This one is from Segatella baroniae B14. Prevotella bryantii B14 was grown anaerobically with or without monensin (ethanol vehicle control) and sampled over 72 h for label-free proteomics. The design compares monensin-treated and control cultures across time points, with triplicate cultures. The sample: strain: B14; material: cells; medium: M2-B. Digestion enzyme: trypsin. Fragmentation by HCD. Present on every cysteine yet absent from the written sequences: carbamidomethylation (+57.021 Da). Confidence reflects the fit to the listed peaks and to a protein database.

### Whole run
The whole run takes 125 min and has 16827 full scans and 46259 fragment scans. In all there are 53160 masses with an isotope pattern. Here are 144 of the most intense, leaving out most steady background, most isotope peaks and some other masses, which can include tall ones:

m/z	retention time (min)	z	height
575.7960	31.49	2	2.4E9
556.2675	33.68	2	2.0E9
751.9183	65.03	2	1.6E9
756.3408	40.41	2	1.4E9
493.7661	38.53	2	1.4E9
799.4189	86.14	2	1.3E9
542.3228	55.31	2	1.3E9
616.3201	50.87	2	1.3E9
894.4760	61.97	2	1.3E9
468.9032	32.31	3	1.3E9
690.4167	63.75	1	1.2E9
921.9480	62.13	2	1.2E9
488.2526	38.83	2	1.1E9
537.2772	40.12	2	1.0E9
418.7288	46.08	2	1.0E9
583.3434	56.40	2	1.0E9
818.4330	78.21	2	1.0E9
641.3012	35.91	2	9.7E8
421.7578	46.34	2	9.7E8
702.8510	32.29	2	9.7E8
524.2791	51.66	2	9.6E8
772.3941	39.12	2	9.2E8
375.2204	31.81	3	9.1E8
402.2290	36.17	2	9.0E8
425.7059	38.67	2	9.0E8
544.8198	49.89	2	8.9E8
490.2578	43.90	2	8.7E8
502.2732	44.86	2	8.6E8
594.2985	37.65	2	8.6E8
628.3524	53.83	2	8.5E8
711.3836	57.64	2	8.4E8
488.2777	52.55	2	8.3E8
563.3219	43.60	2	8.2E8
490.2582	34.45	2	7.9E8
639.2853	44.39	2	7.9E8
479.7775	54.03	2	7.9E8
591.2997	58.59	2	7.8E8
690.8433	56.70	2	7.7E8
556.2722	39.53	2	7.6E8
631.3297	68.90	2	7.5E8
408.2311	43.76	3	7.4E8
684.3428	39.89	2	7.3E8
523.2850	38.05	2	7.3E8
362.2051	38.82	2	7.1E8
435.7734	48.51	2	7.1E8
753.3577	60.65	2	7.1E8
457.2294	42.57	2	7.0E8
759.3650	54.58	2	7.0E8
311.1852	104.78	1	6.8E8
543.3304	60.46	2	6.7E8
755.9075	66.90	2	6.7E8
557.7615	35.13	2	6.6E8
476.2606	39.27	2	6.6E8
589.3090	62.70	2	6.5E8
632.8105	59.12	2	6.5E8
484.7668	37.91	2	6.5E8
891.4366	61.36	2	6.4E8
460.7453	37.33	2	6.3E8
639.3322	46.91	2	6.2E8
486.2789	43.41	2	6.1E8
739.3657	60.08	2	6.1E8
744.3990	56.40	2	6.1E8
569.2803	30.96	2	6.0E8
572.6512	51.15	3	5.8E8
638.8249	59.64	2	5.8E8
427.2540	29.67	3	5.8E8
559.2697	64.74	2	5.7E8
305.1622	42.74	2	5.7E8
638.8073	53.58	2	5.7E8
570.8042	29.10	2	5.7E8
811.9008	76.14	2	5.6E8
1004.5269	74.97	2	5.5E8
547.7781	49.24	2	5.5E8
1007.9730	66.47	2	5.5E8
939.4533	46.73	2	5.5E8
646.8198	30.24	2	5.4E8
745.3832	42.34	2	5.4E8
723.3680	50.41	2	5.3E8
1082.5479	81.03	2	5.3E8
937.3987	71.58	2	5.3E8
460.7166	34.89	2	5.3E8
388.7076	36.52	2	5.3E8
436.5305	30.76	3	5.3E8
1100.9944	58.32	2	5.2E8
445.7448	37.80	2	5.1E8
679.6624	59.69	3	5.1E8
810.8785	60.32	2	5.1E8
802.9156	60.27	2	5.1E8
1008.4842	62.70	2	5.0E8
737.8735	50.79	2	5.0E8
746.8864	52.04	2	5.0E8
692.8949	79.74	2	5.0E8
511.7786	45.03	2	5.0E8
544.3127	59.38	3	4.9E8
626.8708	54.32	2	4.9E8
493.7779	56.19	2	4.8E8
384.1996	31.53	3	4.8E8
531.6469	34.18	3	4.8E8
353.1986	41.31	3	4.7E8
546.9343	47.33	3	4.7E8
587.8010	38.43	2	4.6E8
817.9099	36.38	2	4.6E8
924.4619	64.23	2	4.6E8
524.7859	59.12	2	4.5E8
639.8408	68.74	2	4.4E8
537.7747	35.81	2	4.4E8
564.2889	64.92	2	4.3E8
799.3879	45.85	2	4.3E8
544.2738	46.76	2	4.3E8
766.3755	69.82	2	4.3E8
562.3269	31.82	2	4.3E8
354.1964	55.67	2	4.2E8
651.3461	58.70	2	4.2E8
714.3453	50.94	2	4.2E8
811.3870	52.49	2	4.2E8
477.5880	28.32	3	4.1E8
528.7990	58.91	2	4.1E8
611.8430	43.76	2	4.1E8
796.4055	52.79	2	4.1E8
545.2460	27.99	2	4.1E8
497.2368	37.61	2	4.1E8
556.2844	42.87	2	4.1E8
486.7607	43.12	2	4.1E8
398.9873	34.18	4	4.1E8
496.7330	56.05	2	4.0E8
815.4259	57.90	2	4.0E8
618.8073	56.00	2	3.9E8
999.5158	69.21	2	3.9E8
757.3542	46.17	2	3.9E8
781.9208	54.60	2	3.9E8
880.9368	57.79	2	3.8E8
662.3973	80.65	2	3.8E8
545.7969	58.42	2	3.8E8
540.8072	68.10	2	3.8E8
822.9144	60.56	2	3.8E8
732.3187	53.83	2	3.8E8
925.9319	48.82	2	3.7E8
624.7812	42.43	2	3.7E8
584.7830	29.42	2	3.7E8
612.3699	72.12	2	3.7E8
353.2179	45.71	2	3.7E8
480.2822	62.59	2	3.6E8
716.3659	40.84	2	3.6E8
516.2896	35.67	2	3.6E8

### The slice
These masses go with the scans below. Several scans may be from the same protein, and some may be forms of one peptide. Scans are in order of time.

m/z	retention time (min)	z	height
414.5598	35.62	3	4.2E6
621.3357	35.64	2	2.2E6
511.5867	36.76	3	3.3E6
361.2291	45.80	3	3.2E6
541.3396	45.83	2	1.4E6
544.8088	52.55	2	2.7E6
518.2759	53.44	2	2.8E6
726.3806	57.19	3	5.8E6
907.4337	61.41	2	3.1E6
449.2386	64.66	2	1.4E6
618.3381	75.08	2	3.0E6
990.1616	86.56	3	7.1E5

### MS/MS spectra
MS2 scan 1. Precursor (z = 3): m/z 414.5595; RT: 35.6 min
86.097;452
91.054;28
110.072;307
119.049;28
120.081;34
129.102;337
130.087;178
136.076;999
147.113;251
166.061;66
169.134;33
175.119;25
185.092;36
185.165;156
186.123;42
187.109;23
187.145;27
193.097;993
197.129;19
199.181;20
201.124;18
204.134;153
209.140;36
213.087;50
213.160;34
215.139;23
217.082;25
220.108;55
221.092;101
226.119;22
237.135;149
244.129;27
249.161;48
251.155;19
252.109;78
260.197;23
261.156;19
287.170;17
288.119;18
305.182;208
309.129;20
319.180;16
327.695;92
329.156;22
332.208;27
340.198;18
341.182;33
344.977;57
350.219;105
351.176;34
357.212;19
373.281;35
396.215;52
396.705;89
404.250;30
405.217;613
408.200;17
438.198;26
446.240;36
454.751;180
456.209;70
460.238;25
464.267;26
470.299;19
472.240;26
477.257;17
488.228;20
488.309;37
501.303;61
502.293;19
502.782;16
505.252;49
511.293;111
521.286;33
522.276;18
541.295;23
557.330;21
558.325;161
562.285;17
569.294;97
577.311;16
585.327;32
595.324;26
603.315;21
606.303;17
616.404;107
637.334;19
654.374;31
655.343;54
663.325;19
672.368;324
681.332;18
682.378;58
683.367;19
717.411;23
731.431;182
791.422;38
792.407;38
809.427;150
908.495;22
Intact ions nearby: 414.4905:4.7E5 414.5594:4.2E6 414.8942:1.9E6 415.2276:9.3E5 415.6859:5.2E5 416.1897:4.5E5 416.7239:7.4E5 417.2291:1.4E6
Potential peptides: {"GYIVHNGPVTGK": "almost certain"}
Protein: Arabinoxylan arabinofuranohydrolase (PBR_0883, D7SFH6, Segatella baroniae)
Peak identities:
136.076 → imm. Y
193.097 → a2
405.217 → y8^2
86.097 → imm. L/I
129.102 → y1-H2O
672.368 → y7
110.072 → imm. H
147.113 → y1
305.182 → y3
454.751 → y9^2
130.087 → y1-NH3
558.325 → y6
185.165 → IV-CO internal
204.134 → y2
809.427 → y8
237.135 → VH internal
511.293 → y10^2
350.219 → IVH internal
221.092 → b2
396.705 → y8-NH3^2
252.109 → HN internal
501.303 → y5
655.343 → y7-NH3
396.215 → y8-H2O^2
186.123 → y2-H2O
791.422 → y8-H2O
792.407 → y8-NH3
209.140 → VH-CO internal
446.240 → y9-NH3^2
213.160 → IV internal
351.176 → VHN internal
169.134 → PV-CO internal
404.250 → y4
460.238 → b9-H2O^2
187.109 → y2-NH3
541.295 → y6-NH3
908.495 → y9
309.129 → HNG internal
197.129 → PV internal
502.293 → y10-H2O^2
251.155 → y5^2
201.124 → VT internal
408.200 → VHNG internal
287.170 → y3-H2O
502.782 → y10-NH3^2

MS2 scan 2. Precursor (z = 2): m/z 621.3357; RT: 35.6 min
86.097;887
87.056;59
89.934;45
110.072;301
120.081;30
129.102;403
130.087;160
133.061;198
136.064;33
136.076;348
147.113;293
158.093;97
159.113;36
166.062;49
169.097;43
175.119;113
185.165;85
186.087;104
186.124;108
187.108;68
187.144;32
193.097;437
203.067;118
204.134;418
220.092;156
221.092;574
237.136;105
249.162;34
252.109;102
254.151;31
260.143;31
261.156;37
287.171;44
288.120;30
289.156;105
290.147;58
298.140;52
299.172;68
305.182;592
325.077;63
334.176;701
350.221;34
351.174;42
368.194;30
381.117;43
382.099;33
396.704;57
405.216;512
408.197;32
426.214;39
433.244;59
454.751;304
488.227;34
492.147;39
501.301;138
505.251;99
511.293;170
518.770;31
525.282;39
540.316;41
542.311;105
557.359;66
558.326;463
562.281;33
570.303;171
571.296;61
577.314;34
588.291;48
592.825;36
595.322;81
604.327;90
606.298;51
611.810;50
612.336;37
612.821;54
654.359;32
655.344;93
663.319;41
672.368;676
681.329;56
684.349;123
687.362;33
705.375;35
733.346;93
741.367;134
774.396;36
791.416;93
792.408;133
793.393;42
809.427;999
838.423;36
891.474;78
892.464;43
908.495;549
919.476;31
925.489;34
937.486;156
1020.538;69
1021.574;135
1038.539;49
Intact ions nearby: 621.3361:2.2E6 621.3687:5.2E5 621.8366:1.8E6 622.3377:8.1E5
Same neutral mass as scan 1, in a different charge state and at about the same time. The peaks in common include scan 1's y5, y6, y7, y8, y8^2, y9, y9^2 and y10^2.
Potential peptides: {"GYIVHNGPVTGK": "almost certain"}
Protein: Arabinoxylan arabinofuranohydrolase (PBR_0883, D7SFH6, Segatella baroniae)
Peak identities:
809.427 → y8
86.097 → imm. L/I
334.176 → b3
672.368 → y7
305.182 → y3
221.092 → b2
908.495 → y9
405.216 → y8^2
558.326 → y6
193.097 → a2
204.134 → y2
129.102 → y1-H2O
136.076 → imm. Y
454.751 → y9^2
110.072 → imm. H
147.113 → y1
570.303 → b5
511.293 → y10^2
130.087 → y1-NH3
937.486 → b9
501.301 → y5
1021.574 → y10
741.367 → b7
792.408 → y8-NH3
684.349 → b6
186.124 → y2-H2O
542.311 → a5
237.136 → VH internal
252.109 → HN internal
791.416 → y8-H2O
655.344 → y7-NH3
891.474 → y9-NH3
187.108 → y2-NH3
433.244 → b4
87.056 → imm. N
396.704 → y8-NH3^2
612.821 → prec-NH3^2
1038.539 → b10
287.171 → y3-H2O
540.316 → y6-H2O
612.336 → prec-H2O^2
838.423 → b8
592.825 → y11^2
350.221 → IVH internal
408.197 → VHNG internal
654.359 → y7-H2O
919.476 → b9-H2O
254.151 → GPV internal
368.194 → NGPV internal

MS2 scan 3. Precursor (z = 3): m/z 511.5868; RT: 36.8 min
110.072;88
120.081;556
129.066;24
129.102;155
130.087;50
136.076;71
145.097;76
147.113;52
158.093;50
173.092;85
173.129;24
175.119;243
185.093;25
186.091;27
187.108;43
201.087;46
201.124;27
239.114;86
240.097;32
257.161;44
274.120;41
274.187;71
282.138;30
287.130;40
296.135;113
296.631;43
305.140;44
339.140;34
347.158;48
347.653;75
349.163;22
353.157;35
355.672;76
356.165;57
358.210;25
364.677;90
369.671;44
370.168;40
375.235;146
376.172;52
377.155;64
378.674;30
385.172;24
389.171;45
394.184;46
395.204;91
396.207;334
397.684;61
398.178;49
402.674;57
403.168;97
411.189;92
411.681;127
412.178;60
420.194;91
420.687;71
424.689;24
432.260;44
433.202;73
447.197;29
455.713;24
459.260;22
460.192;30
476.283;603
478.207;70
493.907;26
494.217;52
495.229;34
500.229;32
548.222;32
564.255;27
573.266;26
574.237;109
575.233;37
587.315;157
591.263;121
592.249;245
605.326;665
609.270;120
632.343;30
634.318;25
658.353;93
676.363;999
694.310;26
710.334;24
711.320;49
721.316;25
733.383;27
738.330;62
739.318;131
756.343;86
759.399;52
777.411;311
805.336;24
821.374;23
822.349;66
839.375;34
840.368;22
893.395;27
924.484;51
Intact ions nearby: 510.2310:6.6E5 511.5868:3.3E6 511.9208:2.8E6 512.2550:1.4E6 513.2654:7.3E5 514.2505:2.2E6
Potential peptides: {"QQHTNFTAETTVR": "almost certain"}
Protein: Arabinoxylan arabinofuranohydrolase (PBR_0883, D7SFH6, Segatella baroniae)
Peak identities:
676.363 → y6
605.326 → y5
476.283 → y4
120.081 → imm. F
777.411 → y7
592.249 → b5-NH3
175.119 → y1
587.315 → y5-H2O
375.235 → y3
739.318 → b6-NH3
591.263 → b5-H2O
609.270 → b5
296.135 → b5-H2O^2
658.353 → y6-H2O
420.194 → b7-H2O^2
110.072 → imm. H
756.343 → b6
239.114 → b2-H2O
173.092 → TA internal
145.097 → TA-CO internal
274.187 → y2
420.687 → b7-NH3^2
478.207 → b4-NH3
377.155 → b3-NH3
738.330 → b6-H2O
759.399 → y7-H2O
376.172 → b3-H2O
924.484 → y8
158.093 → y1-NH3
394.184 → b3
201.087 → AE internal
305.140 → b5^2
369.671 → b6-H2O^2
257.161 → y2-NH3
296.631 → b5-NH3^2
353.157 → HTN internal
495.229 → b4
839.375 → b7-H2O
240.097 → b2-NH3
500.229 → HTNF internal
378.674 → b6^2
201.124 → TV internal
358.210 → y3-NH3
173.129 → TV-CO internal
455.713 → b8-H2O^2
840.368 → b7-NH3
459.260 → y4-NH3

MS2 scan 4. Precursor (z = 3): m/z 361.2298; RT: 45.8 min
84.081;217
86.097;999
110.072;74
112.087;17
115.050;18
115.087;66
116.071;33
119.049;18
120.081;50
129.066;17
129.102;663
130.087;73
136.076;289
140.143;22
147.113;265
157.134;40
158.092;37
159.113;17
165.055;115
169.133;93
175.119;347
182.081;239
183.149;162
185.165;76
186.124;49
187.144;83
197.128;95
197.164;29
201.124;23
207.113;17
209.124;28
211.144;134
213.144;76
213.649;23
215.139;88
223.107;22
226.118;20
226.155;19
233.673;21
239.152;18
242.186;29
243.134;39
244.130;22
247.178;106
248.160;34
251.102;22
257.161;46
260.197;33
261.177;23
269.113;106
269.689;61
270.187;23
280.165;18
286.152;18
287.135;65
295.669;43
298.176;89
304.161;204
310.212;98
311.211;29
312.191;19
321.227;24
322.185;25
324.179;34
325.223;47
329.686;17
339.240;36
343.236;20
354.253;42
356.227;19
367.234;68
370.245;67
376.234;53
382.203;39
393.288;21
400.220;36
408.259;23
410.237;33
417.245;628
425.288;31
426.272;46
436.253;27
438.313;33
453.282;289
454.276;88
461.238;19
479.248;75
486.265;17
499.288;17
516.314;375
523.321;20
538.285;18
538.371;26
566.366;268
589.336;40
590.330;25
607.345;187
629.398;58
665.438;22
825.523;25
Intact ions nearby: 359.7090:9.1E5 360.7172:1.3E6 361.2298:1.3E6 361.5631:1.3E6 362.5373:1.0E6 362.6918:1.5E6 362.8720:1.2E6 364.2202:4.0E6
Potential peptides: {"AGKPVLVLER": "almost certain"}
Protein: Arabinoxylan arabinofuranohydrolase (PBR_0883, D7SFH6, Segatella baroniae)
Peak identities:
86.097 → imm. L/I
417.245 → y3
516.314 → y4
175.119 → y1
453.282 → b5
566.366 → b6
84.081 → imm. K-NH3
304.161 → y2
310.212 → PVL internal
197.128 → PV internal
169.133 → PV-CO internal
215.139 → LE-CO internal
287.135 → y2-NH3
629.398 → y5
186.124 → GK internal
325.223 → KPV internal
257.161 → b3
243.134 → LE internal
158.092 → y1-NH3
400.220 → y3-NH3
425.288 → a5
209.124 → y3^2
436.253 → b5-NH3
538.371 → a6
825.523 → y7
665.438 → b7
356.227 → y6-NH3^2
226.155 → KP internal
239.152 → b3-H2O
286.152 → y2-H2O
112.087 → imm. R-NH3
129.066 → b2
499.288 → y4-NH3

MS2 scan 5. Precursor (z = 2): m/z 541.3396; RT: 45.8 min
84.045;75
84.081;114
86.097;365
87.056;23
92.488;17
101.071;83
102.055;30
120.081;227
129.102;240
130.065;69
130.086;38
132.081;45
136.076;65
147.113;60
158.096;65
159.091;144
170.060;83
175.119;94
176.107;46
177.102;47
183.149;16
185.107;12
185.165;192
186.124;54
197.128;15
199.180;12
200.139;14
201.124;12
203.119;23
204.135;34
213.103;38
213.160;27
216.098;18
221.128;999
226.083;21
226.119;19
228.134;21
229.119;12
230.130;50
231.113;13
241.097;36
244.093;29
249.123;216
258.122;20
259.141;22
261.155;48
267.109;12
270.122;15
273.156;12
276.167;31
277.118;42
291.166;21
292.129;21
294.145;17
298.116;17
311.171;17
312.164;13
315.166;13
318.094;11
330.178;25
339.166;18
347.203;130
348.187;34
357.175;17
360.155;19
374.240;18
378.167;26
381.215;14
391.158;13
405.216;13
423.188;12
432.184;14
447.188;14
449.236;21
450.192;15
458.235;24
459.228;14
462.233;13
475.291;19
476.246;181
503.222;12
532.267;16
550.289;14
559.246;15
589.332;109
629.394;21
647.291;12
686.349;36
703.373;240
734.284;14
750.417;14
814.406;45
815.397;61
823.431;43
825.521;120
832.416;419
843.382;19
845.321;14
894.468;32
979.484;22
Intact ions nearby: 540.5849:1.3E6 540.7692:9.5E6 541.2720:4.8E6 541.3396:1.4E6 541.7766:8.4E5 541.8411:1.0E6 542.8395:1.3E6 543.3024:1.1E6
Same neutral mass as scan 4, in a different charge state and at about the same time. Recurring here: scan 4's y1, y5 and y7.
Potential peptides: {"AGKPVLVLER": "highly likely"}
Protein: Arabinoxylan arabinofuranohydrolase (PBR_0883, D7SFH6, Segatella baroniae)
Peak identities:
86.097 → imm. L/I
825.521 → y7
84.081 → imm. K-NH3
175.119 → y1
101.071 → a2
84.045 → imm. E-H2O
102.055 → imm. E
629.394 → y5
Probable second peptide in the scan: TFENLEATR, 2+, precursor 540.77. Ions: b2 249.123, y2 276.167, y3 347.203, b3 378.167, y4 476.246, y5 589.332, y6 703.373, y7 832.416, y8 979.484

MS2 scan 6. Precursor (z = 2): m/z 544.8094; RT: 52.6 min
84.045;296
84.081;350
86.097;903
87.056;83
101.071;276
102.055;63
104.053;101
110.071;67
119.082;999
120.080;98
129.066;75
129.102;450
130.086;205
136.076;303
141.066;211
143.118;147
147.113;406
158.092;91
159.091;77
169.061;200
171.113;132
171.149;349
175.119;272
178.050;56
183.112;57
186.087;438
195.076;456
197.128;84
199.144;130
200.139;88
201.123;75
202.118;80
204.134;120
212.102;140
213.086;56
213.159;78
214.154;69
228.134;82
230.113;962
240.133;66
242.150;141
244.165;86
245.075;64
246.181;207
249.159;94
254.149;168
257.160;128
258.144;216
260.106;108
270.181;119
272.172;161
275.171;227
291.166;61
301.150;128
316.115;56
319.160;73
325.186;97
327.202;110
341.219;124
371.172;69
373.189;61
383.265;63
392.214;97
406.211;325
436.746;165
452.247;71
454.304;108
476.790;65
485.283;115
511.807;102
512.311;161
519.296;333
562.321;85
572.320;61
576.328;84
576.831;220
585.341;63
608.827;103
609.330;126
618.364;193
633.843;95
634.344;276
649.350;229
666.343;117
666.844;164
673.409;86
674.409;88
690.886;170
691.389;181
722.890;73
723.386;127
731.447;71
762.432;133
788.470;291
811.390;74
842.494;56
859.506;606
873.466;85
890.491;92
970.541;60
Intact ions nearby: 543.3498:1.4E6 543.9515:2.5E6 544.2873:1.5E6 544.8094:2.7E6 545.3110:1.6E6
Potential peptides: {"TQAGLVLMQK": "almost certain"}
Protein: Arabinoxylan arabinofuranohydrolase (PBR_0883, D7SFH6, Segatella baroniae)
Peak identities:
230.113 → b2
86.097 → imm. L/I
859.506 → y8
129.102 → y1-H2O
147.113 → y1
84.081 → imm. K-NH3
519.296 → y4
406.211 → y3
84.045 → imm. Q-NH3
788.470 → y7
101.071 → imm. Q
275.171 → y2
258.144 → y2-NH3
130.086 → y1-NH3
618.364 → y5
242.150 → AGL internal
212.102 → b2-H2O
301.150 → b3
257.160 → y2-H2O
341.219 → AGLV internal
270.181 → GLV internal
104.053 → imm. M
202.118 → a2
731.447 → y6
383.265 → GLVL internal
373.189 → LMQ internal
970.541 → y9-NH3
213.086 → b2-NH3

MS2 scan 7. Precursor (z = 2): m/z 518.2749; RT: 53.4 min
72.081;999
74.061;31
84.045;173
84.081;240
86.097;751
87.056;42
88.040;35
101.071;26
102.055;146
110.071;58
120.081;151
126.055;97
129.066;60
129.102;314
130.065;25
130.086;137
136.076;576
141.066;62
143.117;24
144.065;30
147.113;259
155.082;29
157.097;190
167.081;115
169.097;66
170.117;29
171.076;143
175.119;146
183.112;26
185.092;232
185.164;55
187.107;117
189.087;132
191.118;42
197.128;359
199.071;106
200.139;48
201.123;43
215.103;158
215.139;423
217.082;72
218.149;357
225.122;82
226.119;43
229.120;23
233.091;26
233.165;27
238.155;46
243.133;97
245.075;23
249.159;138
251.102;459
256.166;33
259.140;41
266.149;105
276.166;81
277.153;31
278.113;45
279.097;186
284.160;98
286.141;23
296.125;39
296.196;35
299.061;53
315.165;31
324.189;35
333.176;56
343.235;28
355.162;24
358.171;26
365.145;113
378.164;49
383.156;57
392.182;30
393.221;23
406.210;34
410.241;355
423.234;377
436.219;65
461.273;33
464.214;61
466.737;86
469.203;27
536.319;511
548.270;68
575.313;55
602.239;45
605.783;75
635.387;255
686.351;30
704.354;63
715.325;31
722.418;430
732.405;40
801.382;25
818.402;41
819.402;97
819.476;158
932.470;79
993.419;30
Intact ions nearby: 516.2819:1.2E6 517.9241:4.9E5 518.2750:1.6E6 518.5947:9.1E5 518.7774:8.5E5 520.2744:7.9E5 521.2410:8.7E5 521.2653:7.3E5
Potential peptides: {"ESPSVIFTR": "almost certain"}
Protein: Arabinoxylan arabinofuranohydrolase (PBR_0883, D7SFH6, Segatella baroniae)
Peak identities:
72.081 → imm. V
86.097 → imm. L/I
536.319 → y4
722.418 → y6
423.234 → y3
410.241 → y7^2
635.387 → y5
84.045 → imm. E-H2O
819.476 → y7
120.081 → imm. F
102.055 → a1
175.119 → y1
189.087 → a2
199.071 → b2-H2O
266.149 → PSV-H2O internal
284.160 → PSV internal
276.166 → y2
217.082 → b2
383.156 → b4-H2O
259.140 → y2-NH3
296.125 → b3-H2O
406.210 → y3-NH3
461.273 → VIFT internal
74.061 → imm. T
286.141 → a3

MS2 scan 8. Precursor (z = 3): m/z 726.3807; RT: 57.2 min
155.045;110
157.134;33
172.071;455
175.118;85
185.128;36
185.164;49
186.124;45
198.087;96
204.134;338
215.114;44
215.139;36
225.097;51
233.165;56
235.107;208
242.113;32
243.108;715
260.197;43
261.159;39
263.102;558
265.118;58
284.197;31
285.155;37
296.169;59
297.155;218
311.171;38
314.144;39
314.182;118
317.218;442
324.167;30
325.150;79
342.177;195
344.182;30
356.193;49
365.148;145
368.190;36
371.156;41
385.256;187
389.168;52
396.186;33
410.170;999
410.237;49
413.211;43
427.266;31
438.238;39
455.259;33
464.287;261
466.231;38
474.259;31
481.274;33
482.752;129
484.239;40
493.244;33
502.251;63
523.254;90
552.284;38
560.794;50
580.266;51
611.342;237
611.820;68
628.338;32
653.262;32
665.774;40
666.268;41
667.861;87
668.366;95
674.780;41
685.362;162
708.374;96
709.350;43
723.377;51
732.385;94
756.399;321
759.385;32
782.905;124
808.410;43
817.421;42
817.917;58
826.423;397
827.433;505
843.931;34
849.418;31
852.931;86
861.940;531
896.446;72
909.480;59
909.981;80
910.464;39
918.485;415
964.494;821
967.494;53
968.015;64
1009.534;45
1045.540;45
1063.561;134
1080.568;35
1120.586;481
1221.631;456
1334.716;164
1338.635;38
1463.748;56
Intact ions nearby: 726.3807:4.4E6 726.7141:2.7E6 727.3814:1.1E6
Potential peptides: {"GNAVIASTELTGVHAAGNEPLR": "almost certain"}
Protein: Arabinoxylan arabinofuranohydrolase (PBR_0883, D7SFH6, Segatella baroniae)
Peak identities:
964.494 → y9
243.108 → b3
861.940 → y17^2
827.433 → y8
1120.586 → y11
1221.631 → y12
172.071 → b2
918.485 → y18^2
826.423 → y16^2
756.399 → y7
342.177 → b4
385.256 → y3
1334.716 → y13
685.362 → y6
1063.561 → y10
482.752 → y9^2
782.905 → y15^2
314.182 → a4
155.045 → b2-NH3
668.366 → y13^2 M+1
732.385 → y14^2
667.861 → y13^2
852.931 → y17-H2O^2
175.118 → y1
909.981 → y18-H2O^2 M+1
325.150 → b4-NH3
968.015 → y19^2
909.480 → y18-H2O^2
817.917 → y16-NH3^2
1463.748 → y14
389.168 → ASTE internal
225.097 → b3-H2O
723.377 → y14-H2O^2
560.794 → y11^2
1045.540 → y10-H2O
215.114 → a3
817.421 → y16-H2O^2
314.144 → AAGN internal
438.238 → b5-NH3
552.284 → y11-NH3^2
285.155 → NAV internal
215.139 → LT internal
185.128 → IA internal
157.134 → IA-CO internal
455.259 → b5
628.338 → y5
427.266 → a5
284.197 → AVI internal
324.167 → b4-H2O
344.182 → TEL internal

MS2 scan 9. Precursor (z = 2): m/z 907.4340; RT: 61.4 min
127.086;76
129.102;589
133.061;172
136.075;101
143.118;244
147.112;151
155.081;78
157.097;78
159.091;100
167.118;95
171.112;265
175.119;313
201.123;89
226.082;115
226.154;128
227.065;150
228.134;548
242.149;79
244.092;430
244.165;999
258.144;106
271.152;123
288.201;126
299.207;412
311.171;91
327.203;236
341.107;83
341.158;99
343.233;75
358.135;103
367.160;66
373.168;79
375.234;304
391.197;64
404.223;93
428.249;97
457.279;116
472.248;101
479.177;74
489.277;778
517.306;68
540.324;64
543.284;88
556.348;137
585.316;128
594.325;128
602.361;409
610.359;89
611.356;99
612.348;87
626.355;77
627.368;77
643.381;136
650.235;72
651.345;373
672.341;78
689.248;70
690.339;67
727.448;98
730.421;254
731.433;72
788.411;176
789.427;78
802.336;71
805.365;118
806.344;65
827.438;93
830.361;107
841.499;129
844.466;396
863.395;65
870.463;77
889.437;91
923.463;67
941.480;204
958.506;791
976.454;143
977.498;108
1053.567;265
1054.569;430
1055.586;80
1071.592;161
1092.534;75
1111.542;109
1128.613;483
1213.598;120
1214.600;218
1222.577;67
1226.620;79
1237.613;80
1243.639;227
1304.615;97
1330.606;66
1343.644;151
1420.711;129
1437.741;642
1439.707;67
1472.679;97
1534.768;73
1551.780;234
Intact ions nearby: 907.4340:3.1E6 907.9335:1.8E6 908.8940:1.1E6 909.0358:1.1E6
Potential peptides: {"GPWEECPDNPILTQR selected as M+2": "more likely than not"}
Protein: Arabinoxylan arabinofuranohydrolase (PBR_0883, D7SFH6, Segatella baroniae), if the peptide is right
Peak identities:
1054.569 → y9 M+1
175.119 → y1
1053.567 → y9
1214.600 → y10 M+1
841.499 → y7
1213.598 → y10
159.091 → imm. W
341.158 → b3
727.448 → y6
404.223 → y3
155.081 → b2
127.086 → a2
517.306 → y4

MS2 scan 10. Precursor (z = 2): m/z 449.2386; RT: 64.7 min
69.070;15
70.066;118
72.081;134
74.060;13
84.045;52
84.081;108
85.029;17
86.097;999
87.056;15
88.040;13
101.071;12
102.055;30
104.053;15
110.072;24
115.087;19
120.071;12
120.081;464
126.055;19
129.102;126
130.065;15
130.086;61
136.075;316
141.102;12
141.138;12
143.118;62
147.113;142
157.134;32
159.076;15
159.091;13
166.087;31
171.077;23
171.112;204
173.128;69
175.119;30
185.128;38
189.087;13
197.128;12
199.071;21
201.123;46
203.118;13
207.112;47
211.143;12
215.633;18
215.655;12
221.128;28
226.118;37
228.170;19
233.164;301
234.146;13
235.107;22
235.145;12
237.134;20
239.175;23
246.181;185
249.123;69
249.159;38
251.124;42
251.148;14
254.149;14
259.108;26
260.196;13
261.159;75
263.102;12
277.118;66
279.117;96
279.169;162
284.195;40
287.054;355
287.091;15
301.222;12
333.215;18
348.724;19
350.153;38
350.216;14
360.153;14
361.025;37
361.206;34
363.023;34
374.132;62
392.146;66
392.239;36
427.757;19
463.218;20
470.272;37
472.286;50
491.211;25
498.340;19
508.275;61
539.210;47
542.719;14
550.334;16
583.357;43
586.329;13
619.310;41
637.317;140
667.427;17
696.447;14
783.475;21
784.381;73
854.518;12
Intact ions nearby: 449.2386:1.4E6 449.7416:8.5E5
Potential peptides: {"LFEFDVK": "almost certain"}
Protein: Arabinoxylan arabinofuranohydrolase (PBR_0883, D7SFH6, Segatella baroniae)
Peak identities:
86.097 → imm. L/I
120.081 → imm. F
233.164 → a2
246.181 → y2
147.113 → y1
637.317 → y5
72.081 → imm. V
129.102 → y1-H2O
84.081 → imm. K-NH3
261.159 → b2
784.381 → y6
249.123 → FE-CO internal
277.118 → FE internal
392.146 → EFD internal
374.132 → EFD-H2O internal
130.086 → y1-NH3
508.275 → y4
84.045 → imm. E-H2O
539.210 → FEFD internal
619.310 → y5-H2O
361.206 → y3
102.055 → imm. E
259.108 → FE-H2O internal
491.211 → EFDV internal
235.107 → FD-CO internal
228.170 → y2-H2O
88.040 → imm. D
263.102 → FD internal

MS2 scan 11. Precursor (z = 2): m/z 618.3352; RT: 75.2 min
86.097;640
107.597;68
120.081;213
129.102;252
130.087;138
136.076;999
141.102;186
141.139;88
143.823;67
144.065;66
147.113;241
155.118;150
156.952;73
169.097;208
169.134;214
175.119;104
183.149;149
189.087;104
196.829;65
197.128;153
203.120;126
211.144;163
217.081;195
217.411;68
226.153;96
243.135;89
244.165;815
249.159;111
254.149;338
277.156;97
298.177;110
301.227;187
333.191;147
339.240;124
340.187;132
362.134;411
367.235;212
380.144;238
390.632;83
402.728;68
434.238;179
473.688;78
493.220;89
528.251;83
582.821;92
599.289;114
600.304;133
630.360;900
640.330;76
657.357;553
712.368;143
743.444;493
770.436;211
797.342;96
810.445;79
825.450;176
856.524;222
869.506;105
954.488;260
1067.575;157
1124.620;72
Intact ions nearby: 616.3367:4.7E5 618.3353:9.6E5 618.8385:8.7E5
Potential peptides: {"DTYLLPVTWK": "almost certain"}
Protein: Arabinoxylan arabinofuranohydrolase (PBR_0883, D7SFH6, Segatella baroniae)
Peak identities:
136.076 → imm. Y
630.360 → y5
86.097 → imm. L/I
743.444 → y6
362.134 → b3-H2O
129.102 → y1-H2O
147.113 → y1
380.144 → b3
856.524 → y7
169.134 → PV-CO internal
217.081 → b2
434.238 → y3
211.144 → LP internal
197.128 → PV internal
183.149 → LP-CO internal
333.191 → y2
130.087 → y1-NH3
249.159 → YL-CO internal
298.177 → PVT internal
189.087 → a2
277.156 → YL internal

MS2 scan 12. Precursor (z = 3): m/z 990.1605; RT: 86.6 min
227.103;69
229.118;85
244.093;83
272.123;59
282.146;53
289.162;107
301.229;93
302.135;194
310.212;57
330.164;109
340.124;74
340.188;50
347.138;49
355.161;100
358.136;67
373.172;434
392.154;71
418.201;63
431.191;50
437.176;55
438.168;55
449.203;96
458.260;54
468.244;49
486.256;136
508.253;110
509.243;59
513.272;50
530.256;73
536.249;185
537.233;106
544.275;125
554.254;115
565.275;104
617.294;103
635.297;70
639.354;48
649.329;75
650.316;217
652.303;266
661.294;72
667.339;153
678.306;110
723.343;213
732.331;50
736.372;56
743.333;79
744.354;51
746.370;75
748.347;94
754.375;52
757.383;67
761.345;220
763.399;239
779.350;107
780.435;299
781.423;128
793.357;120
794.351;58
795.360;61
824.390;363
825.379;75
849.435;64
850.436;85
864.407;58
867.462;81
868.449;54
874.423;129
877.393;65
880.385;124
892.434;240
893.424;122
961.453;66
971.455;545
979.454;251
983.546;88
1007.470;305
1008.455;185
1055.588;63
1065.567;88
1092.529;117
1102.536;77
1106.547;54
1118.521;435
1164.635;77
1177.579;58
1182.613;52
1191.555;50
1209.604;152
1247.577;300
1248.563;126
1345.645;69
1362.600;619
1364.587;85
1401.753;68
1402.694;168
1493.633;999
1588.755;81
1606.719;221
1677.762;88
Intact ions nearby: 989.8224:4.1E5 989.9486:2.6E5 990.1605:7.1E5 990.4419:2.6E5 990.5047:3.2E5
Potential peptides: no confident match
A peptide near this m/z would explain some peaks: TAEAIMDEFFTASFEGGR, 2+, precursor 989.95. Ions: y3 289.162, b3 302.135, b4 373.172, b5 486.256, y5 565.275, b6 617.294, y6 652.303, y7 723.343, y8 824.390, y9 971.455, y10 1118.521, y11 1247.577, y12 1362.600, y13 1493.633, y14 1606.719, y15 1677.762

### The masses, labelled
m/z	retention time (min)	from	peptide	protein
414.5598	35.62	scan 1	GYIVHNGPVTGK	Arabinoxylan arabinofuranohydrolase (D7SFH6)
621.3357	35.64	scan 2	GYIVHNGPVTGK	Arabinoxylan arabinofuranohydrolase (D7SFH6)
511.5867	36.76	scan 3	QQHTNFTAETTVR	Arabinoxylan arabinofuranohydrolase (D7SFH6)
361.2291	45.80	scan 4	AGKPVLVLER	Arabinoxylan arabinofuranohydrolase (D7SFH6)
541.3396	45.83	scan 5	AGKPVLVLER	Arabinoxylan arabinofuranohydrolase (D7SFH6)
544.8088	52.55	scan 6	TQAGLVLMQK	Arabinoxylan arabinofuranohydrolase (D7SFH6)
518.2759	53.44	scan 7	ESPSVIFTR	Arabinoxylan arabinofuranohydrolase (D7SFH6)
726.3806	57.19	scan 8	GNAVIASTELTGVHAAGNEPLR	Arabinoxylan arabinofuranohydrolase (D7SFH6)
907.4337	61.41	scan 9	GPWEECPDNPILTQR selected as M+2 (uncertain)	Arabinoxylan arabinofuranohydrolase (D7SFH6), if the peptide is right
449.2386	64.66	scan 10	LFEFDVK	Arabinoxylan arabinofuranohydrolase (D7SFH6)
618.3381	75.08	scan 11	DTYLLPVTWK	Arabinoxylan arabinofuranohydrolase (D7SFH6)
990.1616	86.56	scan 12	unlabelled	-

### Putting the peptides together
- Scans 1, 2, 3, 4, 5, 6, 7, 8, 10 and 11: 8 peptides of Arabinoxylan arabinofuranohydrolase (PBR_0883, D7SFH6, Segatella baroniae). These scans cover residues 176-187, 198-204, 327-336, 421-442, 450-459, 472-481 and 485-506 of its 558 residues. Scan 9 may belong here too.